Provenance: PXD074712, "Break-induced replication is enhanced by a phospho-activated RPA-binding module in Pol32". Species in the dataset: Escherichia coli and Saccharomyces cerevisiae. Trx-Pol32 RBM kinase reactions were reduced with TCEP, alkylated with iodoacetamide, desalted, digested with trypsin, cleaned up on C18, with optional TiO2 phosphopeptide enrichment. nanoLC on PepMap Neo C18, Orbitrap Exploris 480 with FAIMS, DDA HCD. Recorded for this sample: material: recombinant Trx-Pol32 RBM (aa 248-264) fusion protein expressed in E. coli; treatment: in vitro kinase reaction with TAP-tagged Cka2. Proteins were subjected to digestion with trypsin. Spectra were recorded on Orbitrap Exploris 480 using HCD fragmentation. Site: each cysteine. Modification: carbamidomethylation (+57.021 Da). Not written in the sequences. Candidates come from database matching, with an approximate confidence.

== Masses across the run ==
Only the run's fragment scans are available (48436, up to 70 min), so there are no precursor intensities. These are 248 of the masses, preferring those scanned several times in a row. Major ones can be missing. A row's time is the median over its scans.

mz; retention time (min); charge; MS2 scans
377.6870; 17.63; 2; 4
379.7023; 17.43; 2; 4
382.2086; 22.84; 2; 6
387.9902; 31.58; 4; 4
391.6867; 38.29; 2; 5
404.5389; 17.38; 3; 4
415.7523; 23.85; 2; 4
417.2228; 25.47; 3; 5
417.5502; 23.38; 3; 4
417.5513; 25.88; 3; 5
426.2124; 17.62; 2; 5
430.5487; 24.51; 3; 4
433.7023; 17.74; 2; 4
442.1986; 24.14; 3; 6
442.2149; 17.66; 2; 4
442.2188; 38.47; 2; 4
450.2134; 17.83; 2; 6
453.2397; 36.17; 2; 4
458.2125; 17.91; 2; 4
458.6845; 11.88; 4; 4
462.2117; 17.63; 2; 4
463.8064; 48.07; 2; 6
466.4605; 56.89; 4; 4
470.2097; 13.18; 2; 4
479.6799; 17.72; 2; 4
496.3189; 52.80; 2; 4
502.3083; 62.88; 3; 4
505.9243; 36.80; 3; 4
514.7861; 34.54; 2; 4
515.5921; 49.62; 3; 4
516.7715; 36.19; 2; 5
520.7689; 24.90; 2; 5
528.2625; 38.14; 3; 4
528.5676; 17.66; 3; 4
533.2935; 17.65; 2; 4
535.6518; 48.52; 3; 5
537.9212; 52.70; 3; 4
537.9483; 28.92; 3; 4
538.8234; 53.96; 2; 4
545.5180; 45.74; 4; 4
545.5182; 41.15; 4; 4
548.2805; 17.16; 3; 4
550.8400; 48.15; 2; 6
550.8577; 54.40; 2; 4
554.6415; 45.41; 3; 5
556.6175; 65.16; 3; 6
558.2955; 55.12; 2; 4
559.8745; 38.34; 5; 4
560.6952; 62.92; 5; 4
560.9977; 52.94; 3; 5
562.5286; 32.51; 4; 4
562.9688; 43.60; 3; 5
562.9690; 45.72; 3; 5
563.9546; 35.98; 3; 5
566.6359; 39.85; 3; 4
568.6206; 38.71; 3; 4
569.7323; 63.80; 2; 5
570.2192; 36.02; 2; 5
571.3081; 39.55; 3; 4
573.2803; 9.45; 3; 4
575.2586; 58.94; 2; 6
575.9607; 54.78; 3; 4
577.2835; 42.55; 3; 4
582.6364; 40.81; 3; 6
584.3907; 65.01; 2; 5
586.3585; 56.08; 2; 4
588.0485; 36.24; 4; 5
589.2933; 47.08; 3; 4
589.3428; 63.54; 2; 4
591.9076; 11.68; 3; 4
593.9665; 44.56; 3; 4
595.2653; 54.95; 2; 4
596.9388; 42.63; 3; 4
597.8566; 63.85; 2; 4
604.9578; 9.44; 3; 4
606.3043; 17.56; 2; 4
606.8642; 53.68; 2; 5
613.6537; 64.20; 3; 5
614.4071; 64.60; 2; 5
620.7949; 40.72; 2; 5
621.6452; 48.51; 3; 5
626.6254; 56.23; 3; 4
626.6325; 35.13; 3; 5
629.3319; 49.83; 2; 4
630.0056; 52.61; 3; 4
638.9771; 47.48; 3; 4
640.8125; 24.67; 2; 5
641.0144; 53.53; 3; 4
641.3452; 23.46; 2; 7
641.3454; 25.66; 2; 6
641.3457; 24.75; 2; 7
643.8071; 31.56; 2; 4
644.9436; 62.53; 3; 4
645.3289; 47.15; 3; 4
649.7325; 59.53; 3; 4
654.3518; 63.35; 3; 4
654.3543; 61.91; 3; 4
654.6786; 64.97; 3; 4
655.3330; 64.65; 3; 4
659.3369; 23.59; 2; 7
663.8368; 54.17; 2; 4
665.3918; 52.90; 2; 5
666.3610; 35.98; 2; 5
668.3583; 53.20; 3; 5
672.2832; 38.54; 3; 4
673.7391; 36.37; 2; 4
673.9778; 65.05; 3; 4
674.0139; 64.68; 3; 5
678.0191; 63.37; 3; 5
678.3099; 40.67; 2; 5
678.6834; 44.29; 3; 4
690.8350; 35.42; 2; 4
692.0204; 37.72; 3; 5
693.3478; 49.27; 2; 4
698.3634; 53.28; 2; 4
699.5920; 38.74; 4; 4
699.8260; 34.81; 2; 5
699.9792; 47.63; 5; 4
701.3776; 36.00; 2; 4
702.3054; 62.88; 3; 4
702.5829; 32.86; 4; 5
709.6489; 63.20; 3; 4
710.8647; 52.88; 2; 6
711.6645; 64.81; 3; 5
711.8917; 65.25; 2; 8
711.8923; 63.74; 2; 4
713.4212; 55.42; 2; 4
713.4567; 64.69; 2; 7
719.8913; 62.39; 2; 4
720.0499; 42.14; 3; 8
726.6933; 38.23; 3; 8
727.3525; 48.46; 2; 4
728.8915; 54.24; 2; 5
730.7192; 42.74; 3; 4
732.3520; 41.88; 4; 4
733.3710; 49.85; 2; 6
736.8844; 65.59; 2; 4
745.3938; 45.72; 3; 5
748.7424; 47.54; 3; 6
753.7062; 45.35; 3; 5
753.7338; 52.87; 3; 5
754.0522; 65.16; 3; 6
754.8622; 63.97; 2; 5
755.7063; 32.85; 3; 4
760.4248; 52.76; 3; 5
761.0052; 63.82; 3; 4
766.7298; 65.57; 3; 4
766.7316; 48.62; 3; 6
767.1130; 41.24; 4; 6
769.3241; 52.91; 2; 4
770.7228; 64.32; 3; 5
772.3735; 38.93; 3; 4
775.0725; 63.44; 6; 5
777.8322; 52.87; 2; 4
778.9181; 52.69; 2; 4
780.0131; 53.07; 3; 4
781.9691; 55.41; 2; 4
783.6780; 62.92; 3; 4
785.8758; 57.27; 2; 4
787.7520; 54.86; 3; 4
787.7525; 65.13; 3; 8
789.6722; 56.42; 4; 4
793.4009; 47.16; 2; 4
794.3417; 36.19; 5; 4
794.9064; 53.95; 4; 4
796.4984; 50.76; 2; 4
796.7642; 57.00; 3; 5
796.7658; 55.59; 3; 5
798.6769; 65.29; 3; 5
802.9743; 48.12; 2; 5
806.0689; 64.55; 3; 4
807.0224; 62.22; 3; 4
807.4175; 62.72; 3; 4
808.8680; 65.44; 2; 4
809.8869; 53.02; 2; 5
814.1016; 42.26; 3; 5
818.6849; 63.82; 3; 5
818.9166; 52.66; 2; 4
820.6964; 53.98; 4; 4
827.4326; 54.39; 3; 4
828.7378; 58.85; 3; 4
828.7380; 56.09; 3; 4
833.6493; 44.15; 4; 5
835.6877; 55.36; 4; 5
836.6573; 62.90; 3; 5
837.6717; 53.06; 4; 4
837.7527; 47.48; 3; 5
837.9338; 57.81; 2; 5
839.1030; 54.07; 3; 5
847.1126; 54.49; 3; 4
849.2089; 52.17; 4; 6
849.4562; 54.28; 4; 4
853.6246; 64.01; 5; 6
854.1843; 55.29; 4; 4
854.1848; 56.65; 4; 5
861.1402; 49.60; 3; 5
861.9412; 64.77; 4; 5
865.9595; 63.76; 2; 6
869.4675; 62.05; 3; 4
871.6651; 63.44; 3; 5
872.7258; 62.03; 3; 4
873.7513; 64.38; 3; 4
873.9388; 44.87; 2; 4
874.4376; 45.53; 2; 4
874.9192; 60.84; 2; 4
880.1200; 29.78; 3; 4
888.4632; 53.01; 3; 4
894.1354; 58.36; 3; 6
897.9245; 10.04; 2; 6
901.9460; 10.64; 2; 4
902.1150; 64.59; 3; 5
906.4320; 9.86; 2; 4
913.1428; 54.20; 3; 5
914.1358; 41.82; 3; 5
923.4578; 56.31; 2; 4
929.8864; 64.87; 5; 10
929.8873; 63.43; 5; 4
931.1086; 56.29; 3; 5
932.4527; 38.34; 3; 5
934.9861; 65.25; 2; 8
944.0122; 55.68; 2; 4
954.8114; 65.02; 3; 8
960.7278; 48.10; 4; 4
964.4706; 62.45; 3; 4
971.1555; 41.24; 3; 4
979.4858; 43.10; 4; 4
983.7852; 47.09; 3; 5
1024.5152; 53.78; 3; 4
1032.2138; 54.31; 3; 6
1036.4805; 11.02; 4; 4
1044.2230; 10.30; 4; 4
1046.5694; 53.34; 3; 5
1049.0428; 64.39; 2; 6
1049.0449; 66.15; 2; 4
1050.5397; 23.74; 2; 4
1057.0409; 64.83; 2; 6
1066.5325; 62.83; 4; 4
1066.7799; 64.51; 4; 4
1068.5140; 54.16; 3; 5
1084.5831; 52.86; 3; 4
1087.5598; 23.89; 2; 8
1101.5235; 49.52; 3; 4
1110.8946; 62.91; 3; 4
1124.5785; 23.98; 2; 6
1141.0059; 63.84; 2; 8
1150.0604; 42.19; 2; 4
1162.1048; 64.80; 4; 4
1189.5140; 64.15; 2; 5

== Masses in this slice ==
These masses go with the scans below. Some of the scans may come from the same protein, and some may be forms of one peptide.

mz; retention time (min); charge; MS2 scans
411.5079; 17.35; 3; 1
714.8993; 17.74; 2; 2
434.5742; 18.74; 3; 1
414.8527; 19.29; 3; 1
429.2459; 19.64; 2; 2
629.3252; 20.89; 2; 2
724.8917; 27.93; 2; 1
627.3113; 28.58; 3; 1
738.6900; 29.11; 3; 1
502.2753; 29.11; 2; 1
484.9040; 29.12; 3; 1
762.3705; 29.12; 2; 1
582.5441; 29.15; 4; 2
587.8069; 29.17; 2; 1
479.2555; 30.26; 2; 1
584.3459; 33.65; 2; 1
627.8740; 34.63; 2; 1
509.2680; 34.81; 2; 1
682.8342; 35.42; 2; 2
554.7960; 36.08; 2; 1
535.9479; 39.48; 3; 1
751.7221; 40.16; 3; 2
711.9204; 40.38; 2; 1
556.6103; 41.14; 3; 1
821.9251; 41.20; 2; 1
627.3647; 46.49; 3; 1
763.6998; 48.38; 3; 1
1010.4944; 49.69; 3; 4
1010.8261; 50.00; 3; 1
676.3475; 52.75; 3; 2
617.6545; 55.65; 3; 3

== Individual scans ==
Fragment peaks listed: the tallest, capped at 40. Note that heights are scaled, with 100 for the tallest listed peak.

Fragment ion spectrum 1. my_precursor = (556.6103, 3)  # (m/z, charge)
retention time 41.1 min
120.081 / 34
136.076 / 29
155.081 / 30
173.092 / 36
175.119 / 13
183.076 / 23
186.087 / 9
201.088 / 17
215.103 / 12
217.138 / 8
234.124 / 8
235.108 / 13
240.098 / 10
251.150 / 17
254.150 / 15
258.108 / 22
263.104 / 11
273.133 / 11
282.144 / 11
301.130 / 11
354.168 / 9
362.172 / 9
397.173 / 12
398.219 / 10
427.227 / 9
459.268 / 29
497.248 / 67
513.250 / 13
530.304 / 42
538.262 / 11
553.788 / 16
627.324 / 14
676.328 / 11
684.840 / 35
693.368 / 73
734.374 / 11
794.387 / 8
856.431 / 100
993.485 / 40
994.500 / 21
Fragment matches: y1 +R at 175.119; y4 +GQV at 459.268; y5 +A at 530.304; y6 +Y at 693.368; y7 +Y at 856.431; y8 +H at 993.485; y8++ at 497.248; y9++ +L at 553.788; y10++ +F at 627.324; y11++ +D at 684.840; y12++ +V at 734.374; b2 +EA at 201.088; b2-H2O at 183.076; b3-H2O at 282.144; b4-H2O at 397.173; b7-H2O at 794.387; a2 at 173.092; int GQ at 186.087; int VD at 215.103; int YA at 235.108; int LH at 251.150; int DF at 263.104; int HY-CO at 273.133; int HY at 301.130; int VDF at 362.172; int FLH at 398.219; F immonium at 120.081; Y immonium at 136.076
Interpretation: EAVDFLHYYAGQVR, 99%

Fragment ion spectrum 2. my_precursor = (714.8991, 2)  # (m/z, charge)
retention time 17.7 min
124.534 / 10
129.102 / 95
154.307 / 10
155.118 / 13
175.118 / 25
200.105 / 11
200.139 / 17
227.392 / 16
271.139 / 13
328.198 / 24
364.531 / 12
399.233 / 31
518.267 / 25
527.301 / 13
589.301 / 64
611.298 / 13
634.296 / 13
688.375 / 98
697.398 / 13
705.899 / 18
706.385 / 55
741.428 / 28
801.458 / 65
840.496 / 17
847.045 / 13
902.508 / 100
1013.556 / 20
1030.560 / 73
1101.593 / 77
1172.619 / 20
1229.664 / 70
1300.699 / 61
Fragment matches: y1 +R at 175.118; y4 +SQQ at 518.267; y5 +A at 589.301; y6 +V at 688.375; y7 +I at 801.458; y8 +T at 902.508; y9 +Q at 1030.560; y10 +A at 1101.593; y11 +A at 1172.619; y12 +G at 1229.664; y13 +A at 1300.699; b2 +KA at 200.139; b4 +GA at 328.198; b5 +A at 399.233; b6 +Q at 527.301; b8 +TI at 741.428; b9 +V at 840.496; y9-NH3 at 1013.556; p-H2O++ at 705.899; p-NH3++ at 706.385; int AQ at 200.105; int AAQ at 271.139
Interpretation: KAGAAQTIVASQQR, 99%

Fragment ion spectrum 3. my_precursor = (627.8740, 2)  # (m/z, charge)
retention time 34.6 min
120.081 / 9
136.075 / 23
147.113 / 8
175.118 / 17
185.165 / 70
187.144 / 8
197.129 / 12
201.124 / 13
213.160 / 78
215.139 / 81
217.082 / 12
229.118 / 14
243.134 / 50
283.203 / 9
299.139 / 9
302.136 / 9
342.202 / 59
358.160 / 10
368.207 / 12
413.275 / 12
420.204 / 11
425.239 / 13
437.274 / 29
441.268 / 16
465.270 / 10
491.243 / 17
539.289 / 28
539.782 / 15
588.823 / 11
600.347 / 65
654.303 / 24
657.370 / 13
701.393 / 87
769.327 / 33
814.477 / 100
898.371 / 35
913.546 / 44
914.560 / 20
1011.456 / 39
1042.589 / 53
Fragment matches: y1 +R at 175.118; y5 at 600.347; y6 +T at 701.393; y7 +I at 814.477; y8 +V at 913.546; y9 +E at 1042.589; b2 +VL at 213.160; b3 +E at 342.202; b4 +V at 441.268; a2 at 185.165; a4 at 413.275; int IT-CO at 187.144; int IT-H2O at 197.129; int EV-CO at 201.124; int IT at 215.139; int EV at 229.118; int LE at 243.134
Interpretation: VLEVITPTQVR, 99%

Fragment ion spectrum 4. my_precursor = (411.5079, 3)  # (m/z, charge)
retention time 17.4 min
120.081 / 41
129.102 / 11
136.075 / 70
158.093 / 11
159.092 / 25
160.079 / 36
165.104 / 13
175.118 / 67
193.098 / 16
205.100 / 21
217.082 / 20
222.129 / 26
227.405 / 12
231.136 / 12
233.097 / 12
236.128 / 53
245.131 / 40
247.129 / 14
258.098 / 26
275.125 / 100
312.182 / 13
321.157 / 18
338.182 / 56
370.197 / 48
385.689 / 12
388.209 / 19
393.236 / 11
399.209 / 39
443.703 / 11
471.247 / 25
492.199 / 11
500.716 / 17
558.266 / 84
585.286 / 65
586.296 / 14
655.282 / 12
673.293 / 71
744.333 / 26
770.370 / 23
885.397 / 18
Fragment matches: y1 +R at 175.118; y2 +H at 312.182; y3 +S at 399.209; y4 +W at 585.286; y6 +GQ at 770.370; y6++ at 385.689; y7 +D at 885.397; y8++ +D at 500.716; b2 +MT at 233.097; y1-NH3 at 158.093; y8-NH3++ at 492.199; a2 at 205.100; W immonium at 159.092
Interpretation: MTDDGQWSHR, 99%

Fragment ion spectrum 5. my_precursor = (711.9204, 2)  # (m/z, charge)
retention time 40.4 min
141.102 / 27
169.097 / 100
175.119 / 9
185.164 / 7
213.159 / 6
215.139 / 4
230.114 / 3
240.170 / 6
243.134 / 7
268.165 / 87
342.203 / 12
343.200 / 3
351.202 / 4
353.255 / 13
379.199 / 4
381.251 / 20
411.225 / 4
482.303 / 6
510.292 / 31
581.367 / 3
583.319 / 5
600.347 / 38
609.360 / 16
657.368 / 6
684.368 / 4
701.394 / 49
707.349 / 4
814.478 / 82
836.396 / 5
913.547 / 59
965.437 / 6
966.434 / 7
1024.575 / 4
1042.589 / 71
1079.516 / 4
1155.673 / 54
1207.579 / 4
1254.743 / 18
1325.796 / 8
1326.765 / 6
Relative to scan 3, the neutral mass is about 168.09 Da heavier. Shared peaks include that scan's y1, y5, y6, y7, y8 and y9. Shifted by that mass: scan 3's b2 to 381.251 (b4 here), b3 to 510.292 (b5 here), b4 to 609.360 (b6 here).
Fragment matches: y1 +R at 175.119; y5 at 600.347; y6 +T at 701.394; y6++ at 351.202; y7 +I at 814.478; y8 +V at 913.547; y9 +E at 1042.589; y10 +L at 1155.673; y11 +V at 1254.743; b2 +PA at 169.097; b3 +V at 268.165; b4 +L at 381.251; b5 +E at 510.292; b6 +V at 609.360; y5-NH3 at 583.319; y6-NH3 at 684.368; y9-H2O at 1024.575; a2 at 141.102; a3 at 240.170; a4 at 353.255; a6 at 581.367; int VL-CO at 185.164; int VL at 213.159; int IT at 215.139; int TQ at 230.114; int LE at 243.134; int VLE at 342.203
Interpretation: PAVLEVITPTQVR, 99%

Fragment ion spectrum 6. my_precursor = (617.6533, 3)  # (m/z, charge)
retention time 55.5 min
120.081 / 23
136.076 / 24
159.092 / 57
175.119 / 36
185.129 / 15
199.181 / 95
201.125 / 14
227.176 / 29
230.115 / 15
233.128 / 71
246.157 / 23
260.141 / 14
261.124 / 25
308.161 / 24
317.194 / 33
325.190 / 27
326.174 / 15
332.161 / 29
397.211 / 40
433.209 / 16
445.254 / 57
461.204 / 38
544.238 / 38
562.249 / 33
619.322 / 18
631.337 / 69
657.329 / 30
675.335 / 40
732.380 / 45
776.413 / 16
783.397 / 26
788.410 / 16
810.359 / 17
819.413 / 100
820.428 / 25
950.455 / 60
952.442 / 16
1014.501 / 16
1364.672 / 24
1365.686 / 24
Fragment matches: y1 +R at 175.119; y2 +A at 246.157; y3 +A at 317.194; y4 +Q at 445.254; y5 +W at 631.337; y6 +T at 732.380; y7 +S at 819.413; y8 +M at 950.455; y12 at 1364.672; b2 +LL at 227.176; a2 at 199.181; int PY-CO at 233.128; int PY at 261.124; int PYA at 332.161; int TLMS at 433.209; int PYAE at 461.204; int PYAET at 562.249; int PYAETL at 675.335; Y immonium at 136.076; W immonium at 159.092; y12 isotope at 1365.686
Interpretation: LLPYAETLMSTWQAAR, 99%

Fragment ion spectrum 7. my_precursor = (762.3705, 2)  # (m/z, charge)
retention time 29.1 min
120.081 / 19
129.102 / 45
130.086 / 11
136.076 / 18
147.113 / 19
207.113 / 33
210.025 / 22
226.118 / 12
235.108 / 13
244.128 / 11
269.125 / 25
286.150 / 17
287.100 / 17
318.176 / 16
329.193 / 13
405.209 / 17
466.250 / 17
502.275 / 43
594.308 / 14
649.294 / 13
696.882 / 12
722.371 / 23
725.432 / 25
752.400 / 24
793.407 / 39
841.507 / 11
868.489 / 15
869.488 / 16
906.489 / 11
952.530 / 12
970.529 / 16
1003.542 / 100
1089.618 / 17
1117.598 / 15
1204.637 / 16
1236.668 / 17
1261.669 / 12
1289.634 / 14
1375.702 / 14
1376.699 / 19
Fragment matches: y3 +GPR at 329.193; y4 +H at 466.250; y5 +Q at 594.308; y6 +Q at 722.371; y7 +A at 793.407; y8 +L at 906.489; y9 +P at 1003.542; y9++ at 502.275; y10 +N at 1117.598; y12 +DG at 1289.634; b2 +AY at 235.108; a2 at 207.113; int GNP at 269.125; int DGN at 287.100; Y immonium at 136.076
Interpretation: AYDGNPLAQQHGPR, 99%

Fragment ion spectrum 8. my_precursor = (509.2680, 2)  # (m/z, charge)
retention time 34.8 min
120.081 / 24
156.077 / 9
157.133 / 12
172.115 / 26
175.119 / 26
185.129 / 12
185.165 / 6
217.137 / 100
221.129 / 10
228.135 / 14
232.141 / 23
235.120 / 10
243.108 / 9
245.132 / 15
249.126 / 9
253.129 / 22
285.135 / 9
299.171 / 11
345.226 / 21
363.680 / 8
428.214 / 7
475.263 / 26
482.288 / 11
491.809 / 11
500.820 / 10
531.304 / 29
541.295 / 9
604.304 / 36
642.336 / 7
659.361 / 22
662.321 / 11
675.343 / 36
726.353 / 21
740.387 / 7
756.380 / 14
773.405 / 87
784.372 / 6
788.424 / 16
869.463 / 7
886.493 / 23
Fragment matches: y1 +R at 175.119; y2 +G at 232.141; y3 +L at 345.226; y4 +W at 531.304; y5 +Q at 659.361; y6 +N at 773.405; y7 +L at 886.493; b2 +ML at 245.132; y5-NH3 at 642.336; y6-NH3 at 756.380; y7-NH3 at 869.463; a2 at 217.137; int LN at 228.135; int NQ at 243.108
Interpretation: MLNQWLGR, 99%

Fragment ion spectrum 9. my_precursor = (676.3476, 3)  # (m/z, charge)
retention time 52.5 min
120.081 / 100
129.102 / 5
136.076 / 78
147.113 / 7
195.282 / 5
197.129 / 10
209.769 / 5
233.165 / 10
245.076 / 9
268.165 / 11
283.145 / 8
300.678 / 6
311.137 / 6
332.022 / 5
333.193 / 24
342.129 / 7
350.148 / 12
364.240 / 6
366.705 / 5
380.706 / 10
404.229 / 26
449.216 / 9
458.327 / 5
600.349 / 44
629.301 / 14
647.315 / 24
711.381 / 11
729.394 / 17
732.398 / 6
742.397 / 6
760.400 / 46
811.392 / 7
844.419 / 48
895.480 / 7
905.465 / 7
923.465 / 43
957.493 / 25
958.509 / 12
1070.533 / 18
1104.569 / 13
Fragment matches: y1 +K at 147.113; y2 +W at 333.193; y3 +A at 404.229; y5 +PV at 600.349; y5++ at 300.678; y6 +E at 729.394; y7 +D at 844.419; y8 +L at 957.493; y9 +F at 1104.569; b3 +PDH at 350.148; b6 +PTV at 647.315; b7 +L at 760.400; b7++ at 380.706; b8 +Y at 923.465; b9 +F at 1070.533; y1-H2O at 129.102; y6-H2O at 711.381; b6-H2O at 629.301; b7-H2O at 742.397; b8-H2O at 905.465; int PV at 197.129; int DE at 245.076; int PVA at 268.165; int YF-CO at 283.145; int YF at 311.137; int DEP at 342.129; F immonium at 120.081; Y immonium at 136.076
Interpretation: PDHPTVLYFLDEPVAWK, 99%

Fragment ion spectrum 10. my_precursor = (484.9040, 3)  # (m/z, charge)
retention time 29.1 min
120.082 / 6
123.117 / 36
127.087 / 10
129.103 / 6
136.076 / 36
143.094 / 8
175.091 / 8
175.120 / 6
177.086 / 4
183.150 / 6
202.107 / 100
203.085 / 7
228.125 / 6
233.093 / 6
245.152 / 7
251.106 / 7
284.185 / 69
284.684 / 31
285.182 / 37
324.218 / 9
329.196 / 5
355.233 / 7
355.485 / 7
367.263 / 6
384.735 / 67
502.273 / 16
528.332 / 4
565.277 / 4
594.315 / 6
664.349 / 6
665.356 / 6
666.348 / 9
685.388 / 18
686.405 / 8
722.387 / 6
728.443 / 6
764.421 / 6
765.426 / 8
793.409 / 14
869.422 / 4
Relative to scan 7, the neutral mass is about 71.04 Da lighter. The peaks in common include scan 7's y3, y5, y6, y7 and y9++.
Fragment matches: y1 +R at 175.120; y3 +GP at 329.196; y5 +QH at 594.315; y6 +Q at 722.387; y7 +A at 793.409; y9++ +PL at 502.273; a2 at 251.106; Y immonium at 136.076
Interpretation: YDGNPLAQQHGPR, 80%

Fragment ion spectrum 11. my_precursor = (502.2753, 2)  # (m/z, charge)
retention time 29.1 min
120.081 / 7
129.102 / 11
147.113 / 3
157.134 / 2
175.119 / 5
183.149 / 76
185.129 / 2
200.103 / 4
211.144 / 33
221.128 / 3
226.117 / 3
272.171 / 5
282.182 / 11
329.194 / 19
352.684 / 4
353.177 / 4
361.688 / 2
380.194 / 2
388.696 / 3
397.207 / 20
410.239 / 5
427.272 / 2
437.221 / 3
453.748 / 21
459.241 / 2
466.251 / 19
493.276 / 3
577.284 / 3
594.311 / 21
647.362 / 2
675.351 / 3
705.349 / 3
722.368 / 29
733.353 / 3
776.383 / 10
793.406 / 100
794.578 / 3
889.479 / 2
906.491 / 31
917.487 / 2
Relative to scan 7, the neutral mass is about 520.19 Da lighter. Recurring here: that scan's y3, y4, y5, y6, y7 and y8.
Fragment matches: y1 +R at 175.119; y2 +P at 272.171; y3 +G at 329.194; y4 +H at 466.251; y5 +Q at 594.311; y6 +Q at 722.368; y6++ at 361.688; y7 +A at 793.406; y7++ at 397.207; y8 +L at 906.491; y8++ at 453.748; b2 +PL at 211.144; b3 +A at 282.182; b4 +Q at 410.239; b6 +QH at 675.351; y5-NH3 at 577.284; y6-NH3 at 705.349; y6-NH3++ at 353.177; y7-NH3 at 776.383; y7-NH3++ at 388.696; a2 at 183.149; a6 at 647.362; int LA-CO at 157.134; int LA at 185.129; int AQ at 200.103
Interpretation: PLAQQHGPR, 99%

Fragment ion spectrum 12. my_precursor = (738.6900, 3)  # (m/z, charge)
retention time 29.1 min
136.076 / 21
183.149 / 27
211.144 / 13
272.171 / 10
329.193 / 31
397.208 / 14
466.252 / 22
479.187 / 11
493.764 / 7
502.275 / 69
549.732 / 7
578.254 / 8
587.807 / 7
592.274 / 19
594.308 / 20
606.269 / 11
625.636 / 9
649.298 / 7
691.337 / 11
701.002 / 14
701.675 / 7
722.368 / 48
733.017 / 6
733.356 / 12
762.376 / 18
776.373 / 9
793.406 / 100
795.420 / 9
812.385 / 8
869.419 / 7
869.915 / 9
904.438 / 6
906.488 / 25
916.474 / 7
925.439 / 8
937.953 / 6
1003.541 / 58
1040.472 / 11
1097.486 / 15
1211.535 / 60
Against scan 7, the neutral mass is about 690.32 Da heavier. Shared peaks include scan 7's y3, y4, y5, y6, y7, y8, y9 and y9++. Moved by the same mass: scan 7's b2 to 925.439 (b8 here).
Fragment matches: y2 +PR at 272.171; y3 +G at 329.193; y4 +H at 466.252; y5 +Q at 594.308; y6 +Q at 722.368; y7 +A at 793.406; y7++ at 397.208; y8 +L at 906.488; y9 +P at 1003.541; y9++ at 502.275; y11++ +GN at 587.807; y16++ at 869.419; y17++ +H at 937.953; y17+++ at 625.636; y19+++ +PE at 701.002; b2 +LP at 211.144; b5 +EHD at 592.274; b6 +V at 691.337; b7 +A at 762.376; b8 +Y at 925.439; b9 +D at 1040.472; b10 +G at 1097.486; b11 +N at 1211.535; b11++ at 606.269; y7-NH3 at 776.373; y9-NH3++ at 493.764; a2 at 183.149; p-NH3+++ at 733.017; int PEHD at 479.187; int PEHDV at 578.254; Y immonium at 136.076; p-NH3+++ isotope at 733.356; y16++ isotope at 869.915
Interpretation: LPEHDVAYDGNPLAQQHGPR, 90%

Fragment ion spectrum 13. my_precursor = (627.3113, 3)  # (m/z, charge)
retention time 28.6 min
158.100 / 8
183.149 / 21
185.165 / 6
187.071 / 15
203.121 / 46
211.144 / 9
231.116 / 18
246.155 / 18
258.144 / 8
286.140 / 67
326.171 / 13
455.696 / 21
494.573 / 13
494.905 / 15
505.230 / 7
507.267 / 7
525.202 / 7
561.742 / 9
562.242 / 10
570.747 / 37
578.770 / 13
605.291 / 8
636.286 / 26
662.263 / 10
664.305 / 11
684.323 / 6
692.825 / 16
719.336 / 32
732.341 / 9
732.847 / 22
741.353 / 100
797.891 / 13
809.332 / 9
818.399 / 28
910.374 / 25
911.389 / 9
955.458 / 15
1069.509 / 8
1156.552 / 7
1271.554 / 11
Fragment matches: y2 +AR at 246.155; y5 +TEE at 605.291; y6 +N at 719.336; y7 +V at 818.399; y8 +H at 955.458; y9 +N at 1069.509; y10 +S at 1156.552; y10++ at 578.770; y11 +D at 1271.554; y11++ at 636.286; y12++ +L at 692.825; y13++ +P at 741.353; y14++ +L at 797.891; b2 +AD at 187.071; b3 +V at 286.140; y12-NH3++ at 684.323; y13-H2O++ at 732.341; y13-NH3++ at 732.847; a3 at 258.144; int LP-CO at 183.149; int LP at 211.144; int PLD at 326.171; int PLDSNH at 664.305
Interpretation: ADVLPLDSNHVNTEEAR, 99%

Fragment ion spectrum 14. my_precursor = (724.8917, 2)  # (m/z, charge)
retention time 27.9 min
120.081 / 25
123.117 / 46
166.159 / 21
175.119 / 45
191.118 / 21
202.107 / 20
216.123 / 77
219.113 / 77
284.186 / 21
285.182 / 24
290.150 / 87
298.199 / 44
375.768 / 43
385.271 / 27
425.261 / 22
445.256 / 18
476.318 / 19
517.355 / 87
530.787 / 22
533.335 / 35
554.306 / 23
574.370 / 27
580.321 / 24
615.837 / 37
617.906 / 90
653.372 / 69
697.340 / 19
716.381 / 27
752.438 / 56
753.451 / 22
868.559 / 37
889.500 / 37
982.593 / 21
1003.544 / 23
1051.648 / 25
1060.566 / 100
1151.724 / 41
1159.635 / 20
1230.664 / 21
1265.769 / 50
Fragment matches: y1 +R at 175.119; y3 +LH at 425.261; y4 +E at 554.306; y5 +V at 653.372; y6 +V at 752.438; y7 +H at 889.500; y7++ at 445.256; y8 +N at 1003.544; y9 +G at 1060.566; y9++ at 530.787; y10 +V at 1159.635; y10++ at 580.321; y11 +A at 1230.664; y11++ at 615.837; b2 +FA at 219.113; b3 +A at 290.150; b7 at 697.340; a2 at 191.118; p-NH3++ at 716.381; F immonium at 120.081
Interpretation: FAAVGNHVVELHR, 99%

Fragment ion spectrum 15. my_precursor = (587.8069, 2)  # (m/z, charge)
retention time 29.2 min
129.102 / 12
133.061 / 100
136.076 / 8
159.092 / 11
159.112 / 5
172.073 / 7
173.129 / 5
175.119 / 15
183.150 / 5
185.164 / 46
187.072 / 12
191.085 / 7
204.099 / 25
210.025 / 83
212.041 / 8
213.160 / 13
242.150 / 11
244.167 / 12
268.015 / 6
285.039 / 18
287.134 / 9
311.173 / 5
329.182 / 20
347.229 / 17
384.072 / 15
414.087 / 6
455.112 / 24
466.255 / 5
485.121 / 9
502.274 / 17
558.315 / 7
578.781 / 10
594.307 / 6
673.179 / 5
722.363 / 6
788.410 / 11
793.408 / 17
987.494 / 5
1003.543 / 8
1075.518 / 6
Relative to scan 11, the neutral mass is about 171.06 Da heavier. The peaks in common include that scan's y1, y4, y5, y6 and y7.
Fragment matches: y1 +R at 175.119; y4 +HGP at 466.255; y5 +Q at 594.307; y6 +Q at 722.363; y7 +A at 793.408; y9 +PL at 1003.543; y9++ at 502.274; b2 +GN at 172.073
Interpretation: GNPLAQQHGPR, 90%

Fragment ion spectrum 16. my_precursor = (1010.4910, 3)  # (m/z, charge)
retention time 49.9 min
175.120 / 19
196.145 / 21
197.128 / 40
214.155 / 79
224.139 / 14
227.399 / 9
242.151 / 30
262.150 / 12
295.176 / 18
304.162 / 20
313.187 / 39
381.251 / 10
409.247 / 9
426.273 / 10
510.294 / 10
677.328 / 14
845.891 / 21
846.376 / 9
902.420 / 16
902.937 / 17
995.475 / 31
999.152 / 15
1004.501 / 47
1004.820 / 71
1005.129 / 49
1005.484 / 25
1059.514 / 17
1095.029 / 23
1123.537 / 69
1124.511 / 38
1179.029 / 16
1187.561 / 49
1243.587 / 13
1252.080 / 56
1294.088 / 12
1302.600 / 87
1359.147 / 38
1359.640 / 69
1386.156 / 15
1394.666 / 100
Fragment matches: y1 +R at 175.120; y2 +E at 304.162; y5 +MIE at 677.328; y13++ at 845.891; y15++ +WL at 995.475; y16++ +Q at 1059.514; y17++ +A at 1095.029; y18++ +G at 1123.537; y19++ +Q at 1187.561; y20++ +E at 1252.080; y21++ +T at 1302.600; y22++ +L at 1359.147; y23++ +A at 1394.666; b2 +QI at 242.151; b3 +A at 313.187; b4 +L at 426.273; y21-NH3++ at 1294.088; y23-NH3++ at 1386.156; b2-H2O at 224.139; b3-H2O at 295.176; b4-NH3 at 409.247; b5-NH3 at 510.294; a2 at 214.155; p-H2O+++ at 1004.501; p-NH3+++ at 1004.820; y22++ isotope at 1359.640
Interpretation: QIALTEQGAQWLEENREQVEMIEER, 99%

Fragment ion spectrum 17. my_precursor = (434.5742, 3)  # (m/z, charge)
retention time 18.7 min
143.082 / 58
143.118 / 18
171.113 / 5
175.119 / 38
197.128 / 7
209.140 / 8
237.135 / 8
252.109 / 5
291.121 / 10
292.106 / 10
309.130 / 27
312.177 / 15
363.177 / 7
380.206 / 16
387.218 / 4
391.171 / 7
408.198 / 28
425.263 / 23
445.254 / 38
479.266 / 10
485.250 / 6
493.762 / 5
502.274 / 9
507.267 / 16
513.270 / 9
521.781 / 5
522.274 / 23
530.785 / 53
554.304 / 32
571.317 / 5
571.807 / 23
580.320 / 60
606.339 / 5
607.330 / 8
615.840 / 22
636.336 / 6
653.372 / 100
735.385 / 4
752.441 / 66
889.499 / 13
Compared with scan 14, this peptide measures about 147.07 Da lighter. Recurring here: that scan's y4, y5, y6, y7, y7++, y9++, y10++ and y11++. Shifted by that mass: that scan's b3 to 143.082 (b2 here).
Fragment matches: y1 +R at 175.119; y2 +H at 312.177; y3 +L at 425.263; y4 +E at 554.304; y5 +V at 653.372; y6 +V at 752.441; y7 +H at 889.499; y7++ at 445.254; y8++ +N at 502.274; y9++ +G at 530.785; y10++ +V at 580.320; y10+++ at 387.218; y11++ +A at 615.840; b2 +AA at 143.082; y8-NH3++ at 493.762; y9-H2O++ at 521.781; y9-NH3++ at 522.274; y10-H2O++ at 571.317; y10-NH3++ at 571.807; y11-NH3++ at 607.330; int AV-CO at 143.118; int AV at 171.113; int HV-CO at 209.140; int HV at 237.135; int NH at 252.109; int GNH at 309.130; int VGNH at 408.198
Interpretation: AAVGNHVVELHR, 99%

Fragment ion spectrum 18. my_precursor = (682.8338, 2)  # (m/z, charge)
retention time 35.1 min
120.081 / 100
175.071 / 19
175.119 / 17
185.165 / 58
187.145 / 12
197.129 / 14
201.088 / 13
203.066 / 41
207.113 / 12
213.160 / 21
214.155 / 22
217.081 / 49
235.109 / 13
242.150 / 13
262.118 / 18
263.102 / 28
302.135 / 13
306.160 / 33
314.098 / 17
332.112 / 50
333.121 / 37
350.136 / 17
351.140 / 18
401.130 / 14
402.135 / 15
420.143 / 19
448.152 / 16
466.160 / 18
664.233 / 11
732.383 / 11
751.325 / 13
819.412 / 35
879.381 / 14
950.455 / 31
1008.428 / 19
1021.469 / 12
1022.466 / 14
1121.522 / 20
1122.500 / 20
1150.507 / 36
Against scan 6, the neutral mass is about 486.29 Da lighter. The peaks in common include scan 6's y1, y6, y7 and y8.
Fragment matches: y1 +R at 175.119; y6 at 732.383; y7 +S at 819.412; y8 +M at 950.455; b2 +AE at 201.088; b3 +T at 302.135
Interpretation: AETLMSTWQAAR, 85%

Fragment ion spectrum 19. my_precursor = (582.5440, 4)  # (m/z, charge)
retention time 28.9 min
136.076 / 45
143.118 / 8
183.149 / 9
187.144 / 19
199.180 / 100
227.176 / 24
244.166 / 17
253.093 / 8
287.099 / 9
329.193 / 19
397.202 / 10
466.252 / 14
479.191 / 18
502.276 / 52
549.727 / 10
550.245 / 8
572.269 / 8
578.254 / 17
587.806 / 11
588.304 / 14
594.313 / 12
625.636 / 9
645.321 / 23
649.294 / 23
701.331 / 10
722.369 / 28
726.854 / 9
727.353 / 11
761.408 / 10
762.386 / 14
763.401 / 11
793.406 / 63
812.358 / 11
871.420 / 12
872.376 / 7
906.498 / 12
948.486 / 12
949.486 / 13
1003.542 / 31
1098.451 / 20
Compared with scan 12, the neutral mass is about 113.10 Da heavier. Recurring here: scan 12's y6, y7, y7++, y8, y9, y9++, y11++ and y17+++.
Fragment matches: y3 +GPR at 329.193; y4 +H at 466.252; y5 +Q at 594.313; y6 +Q at 722.369; y7 +A at 793.406; y7++ at 397.202; y8 +L at 906.498; y9 +P at 1003.542; y9++ at 502.276; y11++ +GN at 587.806; y12++ +D at 645.321; y13++ +Y at 726.854; y17+++ at 625.636; b2 +LL at 227.176; a2 at 199.180; int HD at 253.093; int DGN at 287.099; int PEHD at 479.191; int PEHDV at 578.254; int PEHDVA at 649.294; Y immonium at 136.076; y11++ isotope at 588.304; y13++ isotope at 727.353
Interpretation: LLPEHDVAYDGNPLAQQHGPR, 99%

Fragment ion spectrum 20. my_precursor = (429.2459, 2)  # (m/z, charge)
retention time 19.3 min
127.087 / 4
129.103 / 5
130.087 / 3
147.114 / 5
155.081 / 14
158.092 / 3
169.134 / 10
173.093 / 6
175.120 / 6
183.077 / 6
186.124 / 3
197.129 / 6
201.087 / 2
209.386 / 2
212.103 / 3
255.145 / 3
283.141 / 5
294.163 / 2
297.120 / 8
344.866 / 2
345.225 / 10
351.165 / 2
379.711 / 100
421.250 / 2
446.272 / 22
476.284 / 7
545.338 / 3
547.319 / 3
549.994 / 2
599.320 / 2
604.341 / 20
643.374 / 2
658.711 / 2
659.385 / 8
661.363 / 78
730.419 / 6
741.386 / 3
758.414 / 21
Fragment matches: y1 +R at 175.120; y4 +SLT at 476.284; y5 +A at 547.319; y6 +G at 604.341; y7 +G at 661.363; y8 +P at 758.414; y8++ at 379.711; b2 +VP at 197.129; y1-NH3 at 158.092; y6-NH3++ at 294.163; y8-NH3 at 741.386; a2 at 169.134; int PG-CO at 127.087; int PG at 155.081; int PGG at 212.103; int PGGA at 283.141
Interpretation: VPGGASLTR, 99%

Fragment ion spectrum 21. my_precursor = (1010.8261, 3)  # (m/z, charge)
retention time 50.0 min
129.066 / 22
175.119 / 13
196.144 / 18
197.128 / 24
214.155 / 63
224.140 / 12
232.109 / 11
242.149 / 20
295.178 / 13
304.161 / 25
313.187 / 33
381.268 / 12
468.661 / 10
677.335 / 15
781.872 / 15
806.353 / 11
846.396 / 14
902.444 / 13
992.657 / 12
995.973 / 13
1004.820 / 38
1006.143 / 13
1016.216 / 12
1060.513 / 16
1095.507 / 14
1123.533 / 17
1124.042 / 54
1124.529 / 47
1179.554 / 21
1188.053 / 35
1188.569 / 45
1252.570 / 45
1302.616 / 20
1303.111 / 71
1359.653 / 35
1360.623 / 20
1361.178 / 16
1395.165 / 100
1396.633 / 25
Compared with scan 16, the neutral mass is about 1.01 Da heavier. The peaks in common include scan 16's b2, b3, y1, y2 and y5. Shifted by that mass, divided by the ion's charge: that scan's y13++ to 846.396, y15++ to 995.973, y18++ to 1124.042, y19++ to 1188.053, y20++ to 1252.570.
Fragment matches: y1 +R at 175.119; y2 +E at 304.161; y5 +MIE at 677.335; y12++ at 781.872; y13++ +E at 846.396; y15++ +WL at 995.973; y17++ +AQ at 1095.507; y18++ +G at 1124.042; y19++ +Q at 1188.053; y20++ +E at 1252.570; y21++ +T at 1303.111; y22++ +L at 1359.653; y23++ +A at 1395.165; b2 +QI at 242.149; b3 +A at 313.187; y19-NH3++ at 1179.554; b2-H2O at 224.140; b3-H2O at 295.178; a2 at 214.155; p-H2O+++ at 1004.820; int GA at 129.066
Interpretation: QIALTEQGAQWLEEN[Deamidated]REQVEMIEER, 75%

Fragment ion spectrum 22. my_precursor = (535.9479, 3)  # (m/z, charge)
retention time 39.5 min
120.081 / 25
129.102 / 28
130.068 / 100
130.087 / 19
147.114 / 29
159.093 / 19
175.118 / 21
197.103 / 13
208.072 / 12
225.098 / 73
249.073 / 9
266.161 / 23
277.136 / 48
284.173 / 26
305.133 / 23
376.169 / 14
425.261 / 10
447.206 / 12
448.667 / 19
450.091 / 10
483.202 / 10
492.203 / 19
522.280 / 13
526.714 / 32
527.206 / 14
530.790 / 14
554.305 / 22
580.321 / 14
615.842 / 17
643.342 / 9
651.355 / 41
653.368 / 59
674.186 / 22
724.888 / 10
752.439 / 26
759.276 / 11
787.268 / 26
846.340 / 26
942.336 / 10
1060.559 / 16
Compared with scan 14, this peptide measures about 157.05 Da heavier. Recurring here: scan 14's y3, y4, y5, y6, y9, y9++, y10++ and y11++. Shifted by that mass: scan 14's b2 to 376.169 (b3 here), b3 to 447.206 (b4 here).
Fragment matches: y1 +R at 175.118; y3 +LH at 425.261; y4 +E at 554.305; y5 +V at 653.368; y6 +V at 752.439; y9 +GNH at 1060.559; y9++ at 530.790; y10++ +V at 580.321; y11++ +A at 615.842; y12++ +A at 651.355; y13++ +F at 724.888; b2 +[Delta:H(2)C(2)]-MF at 305.133; b3 +A at 376.169; b4 +A at 447.206; y9-NH3++ at 522.280; a1 at 130.068; a2 at 277.136; F immonium at 120.081
Interpretation: [Delta:H(2)C(2)]-MFAAVGNHVVELHR, 85%

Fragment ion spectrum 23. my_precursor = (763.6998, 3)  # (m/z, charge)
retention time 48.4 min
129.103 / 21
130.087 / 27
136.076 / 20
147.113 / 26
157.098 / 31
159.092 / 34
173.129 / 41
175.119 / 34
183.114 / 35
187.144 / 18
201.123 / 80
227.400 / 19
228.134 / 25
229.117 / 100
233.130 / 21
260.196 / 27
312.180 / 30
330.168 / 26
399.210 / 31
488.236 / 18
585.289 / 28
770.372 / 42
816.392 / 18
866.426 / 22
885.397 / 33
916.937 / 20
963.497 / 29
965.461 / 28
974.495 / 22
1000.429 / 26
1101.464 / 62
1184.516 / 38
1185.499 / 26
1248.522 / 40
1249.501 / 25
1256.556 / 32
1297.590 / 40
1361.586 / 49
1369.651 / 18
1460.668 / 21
Compared with scan 4, this peptide measures about 1056.58 Da heavier. The peaks in common include scan 4's y1, y2, y3, y4, y6 and y7.
Fragment matches: y1 +R at 175.119; y2 +H at 312.180; y3 +S at 399.210; y4 +W at 585.289; y6 +GQ at 770.372; y7 +D at 885.397; y8 +D at 1000.429; y9 +T at 1101.464; y10 +M[Oxidation] at 1248.522; y11 +L at 1361.586; y12 +V at 1460.668; y15++ +TGL at 866.426; y16++ +T at 916.937; b2 +LD at 229.117; y10-CH4SO at 1184.516; y11-CH4SO at 1297.590; a2 at 201.123; int IDT at 330.168; W immonium at 159.092
Interpretation: LDIDTTGLVLM[Oxidation]TDDGQWSHR, 99%

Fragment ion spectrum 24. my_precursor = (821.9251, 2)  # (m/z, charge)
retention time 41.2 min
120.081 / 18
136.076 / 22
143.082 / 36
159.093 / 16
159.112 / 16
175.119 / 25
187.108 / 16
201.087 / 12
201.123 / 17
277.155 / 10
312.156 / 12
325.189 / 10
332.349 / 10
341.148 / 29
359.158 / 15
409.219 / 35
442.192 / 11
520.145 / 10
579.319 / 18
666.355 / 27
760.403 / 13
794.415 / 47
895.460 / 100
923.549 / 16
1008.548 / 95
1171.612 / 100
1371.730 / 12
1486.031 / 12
Fragment matches: y1 +R at 175.119; y3 +SF at 409.219; y5 +AV at 579.319; y6 +S at 666.355; y7 +Q at 794.415; y8 +T at 895.460; y9 +L at 1008.548; y10 +Y at 1171.612; y12 +SL at 1371.730; b2 +AA at 143.082; b4 +ES at 359.158; b4-H2O at 341.148; int VS-CO at 159.112; int VS at 187.108; int AE at 201.087; int SL at 201.123; int LY at 277.155; F immonium at 120.081; Y immonium at 136.076
Interpretation: AAESLYLTQSAVSFR, 99%

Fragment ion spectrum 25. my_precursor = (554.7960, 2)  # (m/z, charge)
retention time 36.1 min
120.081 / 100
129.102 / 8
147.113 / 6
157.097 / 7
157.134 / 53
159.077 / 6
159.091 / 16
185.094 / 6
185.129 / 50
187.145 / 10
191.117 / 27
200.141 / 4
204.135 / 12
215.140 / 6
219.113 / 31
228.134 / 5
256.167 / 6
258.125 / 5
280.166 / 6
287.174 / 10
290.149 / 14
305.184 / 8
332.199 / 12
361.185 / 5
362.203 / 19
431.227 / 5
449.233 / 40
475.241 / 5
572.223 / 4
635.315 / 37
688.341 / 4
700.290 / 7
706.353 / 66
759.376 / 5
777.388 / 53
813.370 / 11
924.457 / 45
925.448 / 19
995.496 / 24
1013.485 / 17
Fragment matches: y1 +K at 147.113; y2 +G at 204.135; y3 +T at 305.184; y4 +G at 362.203; y5 +S at 449.233; y6 +W at 635.315; y7 +A at 706.353; y8 +A at 777.388; y9 +F at 924.457; y10 +A at 995.496; b2 +LA at 185.129; b3 +F at 332.199; y1-H2O at 129.102; y3-H2O at 287.174; y5-H2O at 431.227; y7-H2O at 688.341; y8-H2O at 759.376; a2 at 157.134; int GT at 159.077; int AF-CO at 191.117; int AF at 219.113; int AW at 258.125; int AFA at 290.149; int AFAA at 361.185; F immonium at 120.081; W immonium at 159.091
Interpretation: LAFAAWSGTGK, 90%

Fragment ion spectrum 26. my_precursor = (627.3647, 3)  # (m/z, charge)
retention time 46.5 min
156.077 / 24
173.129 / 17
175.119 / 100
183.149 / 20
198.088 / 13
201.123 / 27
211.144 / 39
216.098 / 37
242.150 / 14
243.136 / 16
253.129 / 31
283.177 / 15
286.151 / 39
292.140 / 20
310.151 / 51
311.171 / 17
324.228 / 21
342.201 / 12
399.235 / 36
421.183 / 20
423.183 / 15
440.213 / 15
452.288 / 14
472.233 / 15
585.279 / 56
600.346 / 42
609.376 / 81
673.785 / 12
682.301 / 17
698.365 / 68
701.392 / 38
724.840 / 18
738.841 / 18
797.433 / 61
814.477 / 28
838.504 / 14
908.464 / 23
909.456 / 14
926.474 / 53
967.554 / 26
Compared with scan 5, the neutral mass is about 457.25 Da heavier. Recurring here: that scan's y1, y5, y6 and y7. Shifted by that mass: scan 5's b4 to 838.504 (b8 here), b5 to 967.554 (b9 here).
Fragment matches: y1 +R at 175.119; y5 at 600.346; y6 +T at 701.392; y7 +I at 814.477; b8 at 838.504; b9 +E at 967.554; a2 at 201.123; int VLE at 342.201
Interpretation: DLTKPAVLEVITPTQVR, 90%

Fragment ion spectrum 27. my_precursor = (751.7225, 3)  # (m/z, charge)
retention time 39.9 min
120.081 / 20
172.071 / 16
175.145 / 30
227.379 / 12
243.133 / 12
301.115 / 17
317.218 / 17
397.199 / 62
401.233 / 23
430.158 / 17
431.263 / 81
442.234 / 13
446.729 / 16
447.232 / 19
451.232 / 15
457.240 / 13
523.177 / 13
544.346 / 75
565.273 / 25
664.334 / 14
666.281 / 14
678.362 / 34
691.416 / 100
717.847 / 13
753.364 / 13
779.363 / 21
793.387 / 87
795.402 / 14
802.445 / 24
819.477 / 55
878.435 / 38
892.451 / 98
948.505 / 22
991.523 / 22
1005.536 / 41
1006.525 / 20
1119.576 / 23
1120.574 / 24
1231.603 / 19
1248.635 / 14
Fragment matches: y4 at 565.273; y5 +I at 678.362; y6 +D at 793.387; y6++ at 397.199; y7 +V at 892.451; y7++ at 446.729; y8 +I at 1005.536; y10 +DK at 1248.635; b15-NH3++ at 779.363; F immonium at 120.081; y7++ isotope at 447.232
Interpretation: KSVDSAMDAVDKIVDIFENR isolated at M+1, 80%

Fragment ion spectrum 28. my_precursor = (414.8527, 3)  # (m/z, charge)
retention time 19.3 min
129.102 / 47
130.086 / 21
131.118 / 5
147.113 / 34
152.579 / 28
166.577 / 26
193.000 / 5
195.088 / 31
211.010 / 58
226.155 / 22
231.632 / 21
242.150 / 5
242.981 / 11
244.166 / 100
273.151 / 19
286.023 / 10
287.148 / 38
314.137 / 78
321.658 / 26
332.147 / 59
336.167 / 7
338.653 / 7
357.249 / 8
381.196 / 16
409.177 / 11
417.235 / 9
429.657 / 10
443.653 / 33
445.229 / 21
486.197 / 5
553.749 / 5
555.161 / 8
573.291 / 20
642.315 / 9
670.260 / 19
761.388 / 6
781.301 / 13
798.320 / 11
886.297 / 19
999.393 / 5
Fragment matches: no assignments
Interpretation: no reliable match

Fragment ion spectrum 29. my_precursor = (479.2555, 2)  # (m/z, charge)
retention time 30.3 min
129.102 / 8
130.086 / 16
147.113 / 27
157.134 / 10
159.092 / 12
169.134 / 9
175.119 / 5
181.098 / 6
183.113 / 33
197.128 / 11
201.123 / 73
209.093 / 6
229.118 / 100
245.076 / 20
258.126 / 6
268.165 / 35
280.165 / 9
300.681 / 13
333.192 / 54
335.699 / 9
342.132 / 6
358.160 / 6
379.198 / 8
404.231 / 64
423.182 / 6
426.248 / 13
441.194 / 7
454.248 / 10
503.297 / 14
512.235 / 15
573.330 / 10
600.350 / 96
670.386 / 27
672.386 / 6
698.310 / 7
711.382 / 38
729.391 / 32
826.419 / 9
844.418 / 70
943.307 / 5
Against scan 9, the neutral mass is about 1069.52 Da lighter. The peaks in common include scan 9's y1, y2, y3, y5, y5++, y6 and y7.
Fragment matches: y1 +K at 147.113; y2 +W at 333.192; y3 +A at 404.231; y4 +V at 503.297; y5 +P at 600.350; y5++ at 300.681; y6 +E at 729.391; y7 +D at 844.418; b2 +LD at 229.118; b3 +E at 358.160; y1-H2O at 129.102; y1-NH3 at 130.086; y6-H2O at 711.382; y7-H2O at 826.419; a2 at 201.123; int PV-CO at 169.134; int PV at 197.128; int DE at 245.076; int AW at 258.126; int PVA at 268.165; int DEP at 342.132; int PVAW at 454.248; W immonium at 159.092
Interpretation: LDEPVAWK, 99%

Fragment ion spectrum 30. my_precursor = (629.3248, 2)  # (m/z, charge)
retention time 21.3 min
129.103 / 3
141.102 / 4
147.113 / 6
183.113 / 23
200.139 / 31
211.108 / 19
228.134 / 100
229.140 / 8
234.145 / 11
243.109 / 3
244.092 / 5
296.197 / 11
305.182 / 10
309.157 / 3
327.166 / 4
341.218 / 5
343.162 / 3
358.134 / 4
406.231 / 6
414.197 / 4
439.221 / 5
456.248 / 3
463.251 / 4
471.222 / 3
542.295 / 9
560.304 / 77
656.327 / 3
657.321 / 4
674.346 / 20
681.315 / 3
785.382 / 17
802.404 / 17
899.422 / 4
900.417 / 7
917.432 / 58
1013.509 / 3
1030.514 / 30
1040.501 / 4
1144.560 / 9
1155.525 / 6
Fragment matches: y1 +K at 147.113; y6 at 560.304; y7 +N at 674.346; y8 +Q at 802.404; y9 +D at 917.432; y10 +I at 1030.514; y11 +N at 1144.560; b2 +LN at 228.134; b3 +I at 341.218; b4 +D at 456.248; b7 +QNS at 785.382; y1-H2O at 129.103; y6-H2O at 542.295; y7-NH3 at 657.321; y9-H2O at 899.422; b2-NH3 at 211.108; b4-NH3 at 439.221; b6-NH3 at 681.315; a2 at 200.139; int QN at 243.109; int DQ at 244.092; int GTAP at 327.166; int NID at 343.162; int DQN at 358.134; int NIDQ at 471.222; b2 isotope at 229.140
Interpretation: LNIDQNSGTAPK, 75%

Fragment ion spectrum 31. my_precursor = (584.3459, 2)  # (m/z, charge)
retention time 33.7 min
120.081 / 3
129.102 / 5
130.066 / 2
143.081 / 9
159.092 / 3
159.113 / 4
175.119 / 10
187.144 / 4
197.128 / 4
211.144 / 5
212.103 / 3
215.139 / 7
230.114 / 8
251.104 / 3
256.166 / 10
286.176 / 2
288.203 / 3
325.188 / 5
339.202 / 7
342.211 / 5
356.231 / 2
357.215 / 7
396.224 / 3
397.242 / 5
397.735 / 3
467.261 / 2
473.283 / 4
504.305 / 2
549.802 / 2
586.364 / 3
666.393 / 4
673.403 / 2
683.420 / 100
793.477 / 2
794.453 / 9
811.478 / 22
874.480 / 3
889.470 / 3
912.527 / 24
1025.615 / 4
Fragment matches: y1 +R at 175.119; y2 +L at 288.203; y4 +NA at 473.283; y5 +L at 586.364; y6 +P at 683.420; y6++ at 342.211; y7 +Q at 811.478; y8 +T at 912.527; y9 +L at 1025.615; b2 +AA at 143.081; b3 +L at 256.166; b4 +T at 357.215; y6-NH3 at 666.393; y7-NH3 at 794.453; y9-H2O++ at 504.305; b4-H2O at 339.202; b5-H2O at 467.261; int LT-CO at 187.144; int LT-H2O at 197.128; int PL at 211.144; int TQ-H2O at 212.103; int LT at 215.139; int TQ at 230.114; int ALT at 286.176; int PLN at 325.188; int PLNA at 396.224
Interpretation: AALTQPLNALR, 99%

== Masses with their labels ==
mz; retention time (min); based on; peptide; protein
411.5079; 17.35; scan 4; MTDDGQWSHR; rsuA
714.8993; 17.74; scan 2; KAGAAQTIVASQQR; mobB
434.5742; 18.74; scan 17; AAVGNHVVELHR; rsuA
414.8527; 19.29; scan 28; unlabelled; -
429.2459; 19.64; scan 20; VPGGASLTR; aspS
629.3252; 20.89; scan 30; LNIDQNSGTAPK (uncertain); -
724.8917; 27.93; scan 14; FAAVGNHVVELHR; rsuA
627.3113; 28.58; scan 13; ADVLPLDSNHVNTEEAR; aspS
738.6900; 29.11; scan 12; LPEHDVAYDGNPLAQQHGPR; rsuA
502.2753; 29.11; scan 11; PLAQQHGPR; rsuA
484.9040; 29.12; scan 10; YDGNPLAQQHGPR (uncertain); rsuA, if the peptide is right
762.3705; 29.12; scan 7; AYDGNPLAQQHGPR; rsuA
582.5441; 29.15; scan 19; LLPEHDVAYDGNPLAQQHGPR; rsuA
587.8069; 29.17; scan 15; GNPLAQQHGPR; rsuA
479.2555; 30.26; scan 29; LDEPVAWK; rsuA
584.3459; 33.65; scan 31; AALTQPLNALR; putA
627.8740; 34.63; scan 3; VLEVITPTQVR; rsuA
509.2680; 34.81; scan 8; MLNQWLGR; hdfR
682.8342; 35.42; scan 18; AETLMSTWQAAR; hdfR
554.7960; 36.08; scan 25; LAFAAWSGTGK; mobB
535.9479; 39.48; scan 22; [Delta:H(2)C(2)]-MFAAVGNHVVELHR; rsuA
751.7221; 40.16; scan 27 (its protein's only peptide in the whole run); KSVDSAMDAVDKIVDIFENR isolated at M+1 (uncertain); CAM1, if the peptide is right (rests on one peptide)
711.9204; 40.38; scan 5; PAVLEVITPTQVR; rsuA
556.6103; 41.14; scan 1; EAVDFLHYYAGQVR; putA
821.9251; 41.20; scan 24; AAESLYLTQSAVSFR; hdfR
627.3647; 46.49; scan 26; DLTKPAVLEVITPTQVR; rsuA
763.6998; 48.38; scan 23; LDIDTTGLVLM[Oxidation]TDDGQWSHR; rsuA
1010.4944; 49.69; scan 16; QIALTEQGAQWLEENREQVEMIEER; yqjI
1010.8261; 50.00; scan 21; QIALTEQGAQWLEEN[Deamidated]REQVEMIEER (uncertain); yqjI, if the peptide is right
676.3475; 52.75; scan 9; PDHPTVLYFLDEPVAWK; rsuA
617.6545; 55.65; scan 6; LLPYAETLMSTWQAAR; hdfR

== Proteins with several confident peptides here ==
- Scans 1 and 31: 2 peptides of Bifunctional protein PutA (putA, P09546). These scans cover residues 745-758 and 1137-1147 of its 1320 residues.
- Scans 2 and 25: 2 peptides of Molybdopterin-guanine dinucleotide biosynthesis adapter protein (mobB, P32125). These scans cover residues 10-20 and 62-75 of its 175 residues.
- Scans 3, 4, 5, 7, 9, 11, 12, 14, 15, 17, 19, 22, 23, 26 and 29: 15 peptides of Ribosomal small subunit pseudouridine synthase A (rsuA, P0AA45). These scans cover residues 41-61, 78-94, 101-120, 159-175 and 189-202 of its 231 residues. Scan 10 may belong here too.
- Scans 6, 8, 18 and 24: 4 peptides of HTH-type transcriptional regulator HdfR (hdfR, Q8XAW1). These scans cover residues 21-35, 64-79 and 103-110 of its 279 residues.
- Scans 13 and 20: 2 peptides of Aspartate--tRNA ligase (aspS, Q8XCI7). These scans cover residues 105-121 and 323-331 of its 590 residues.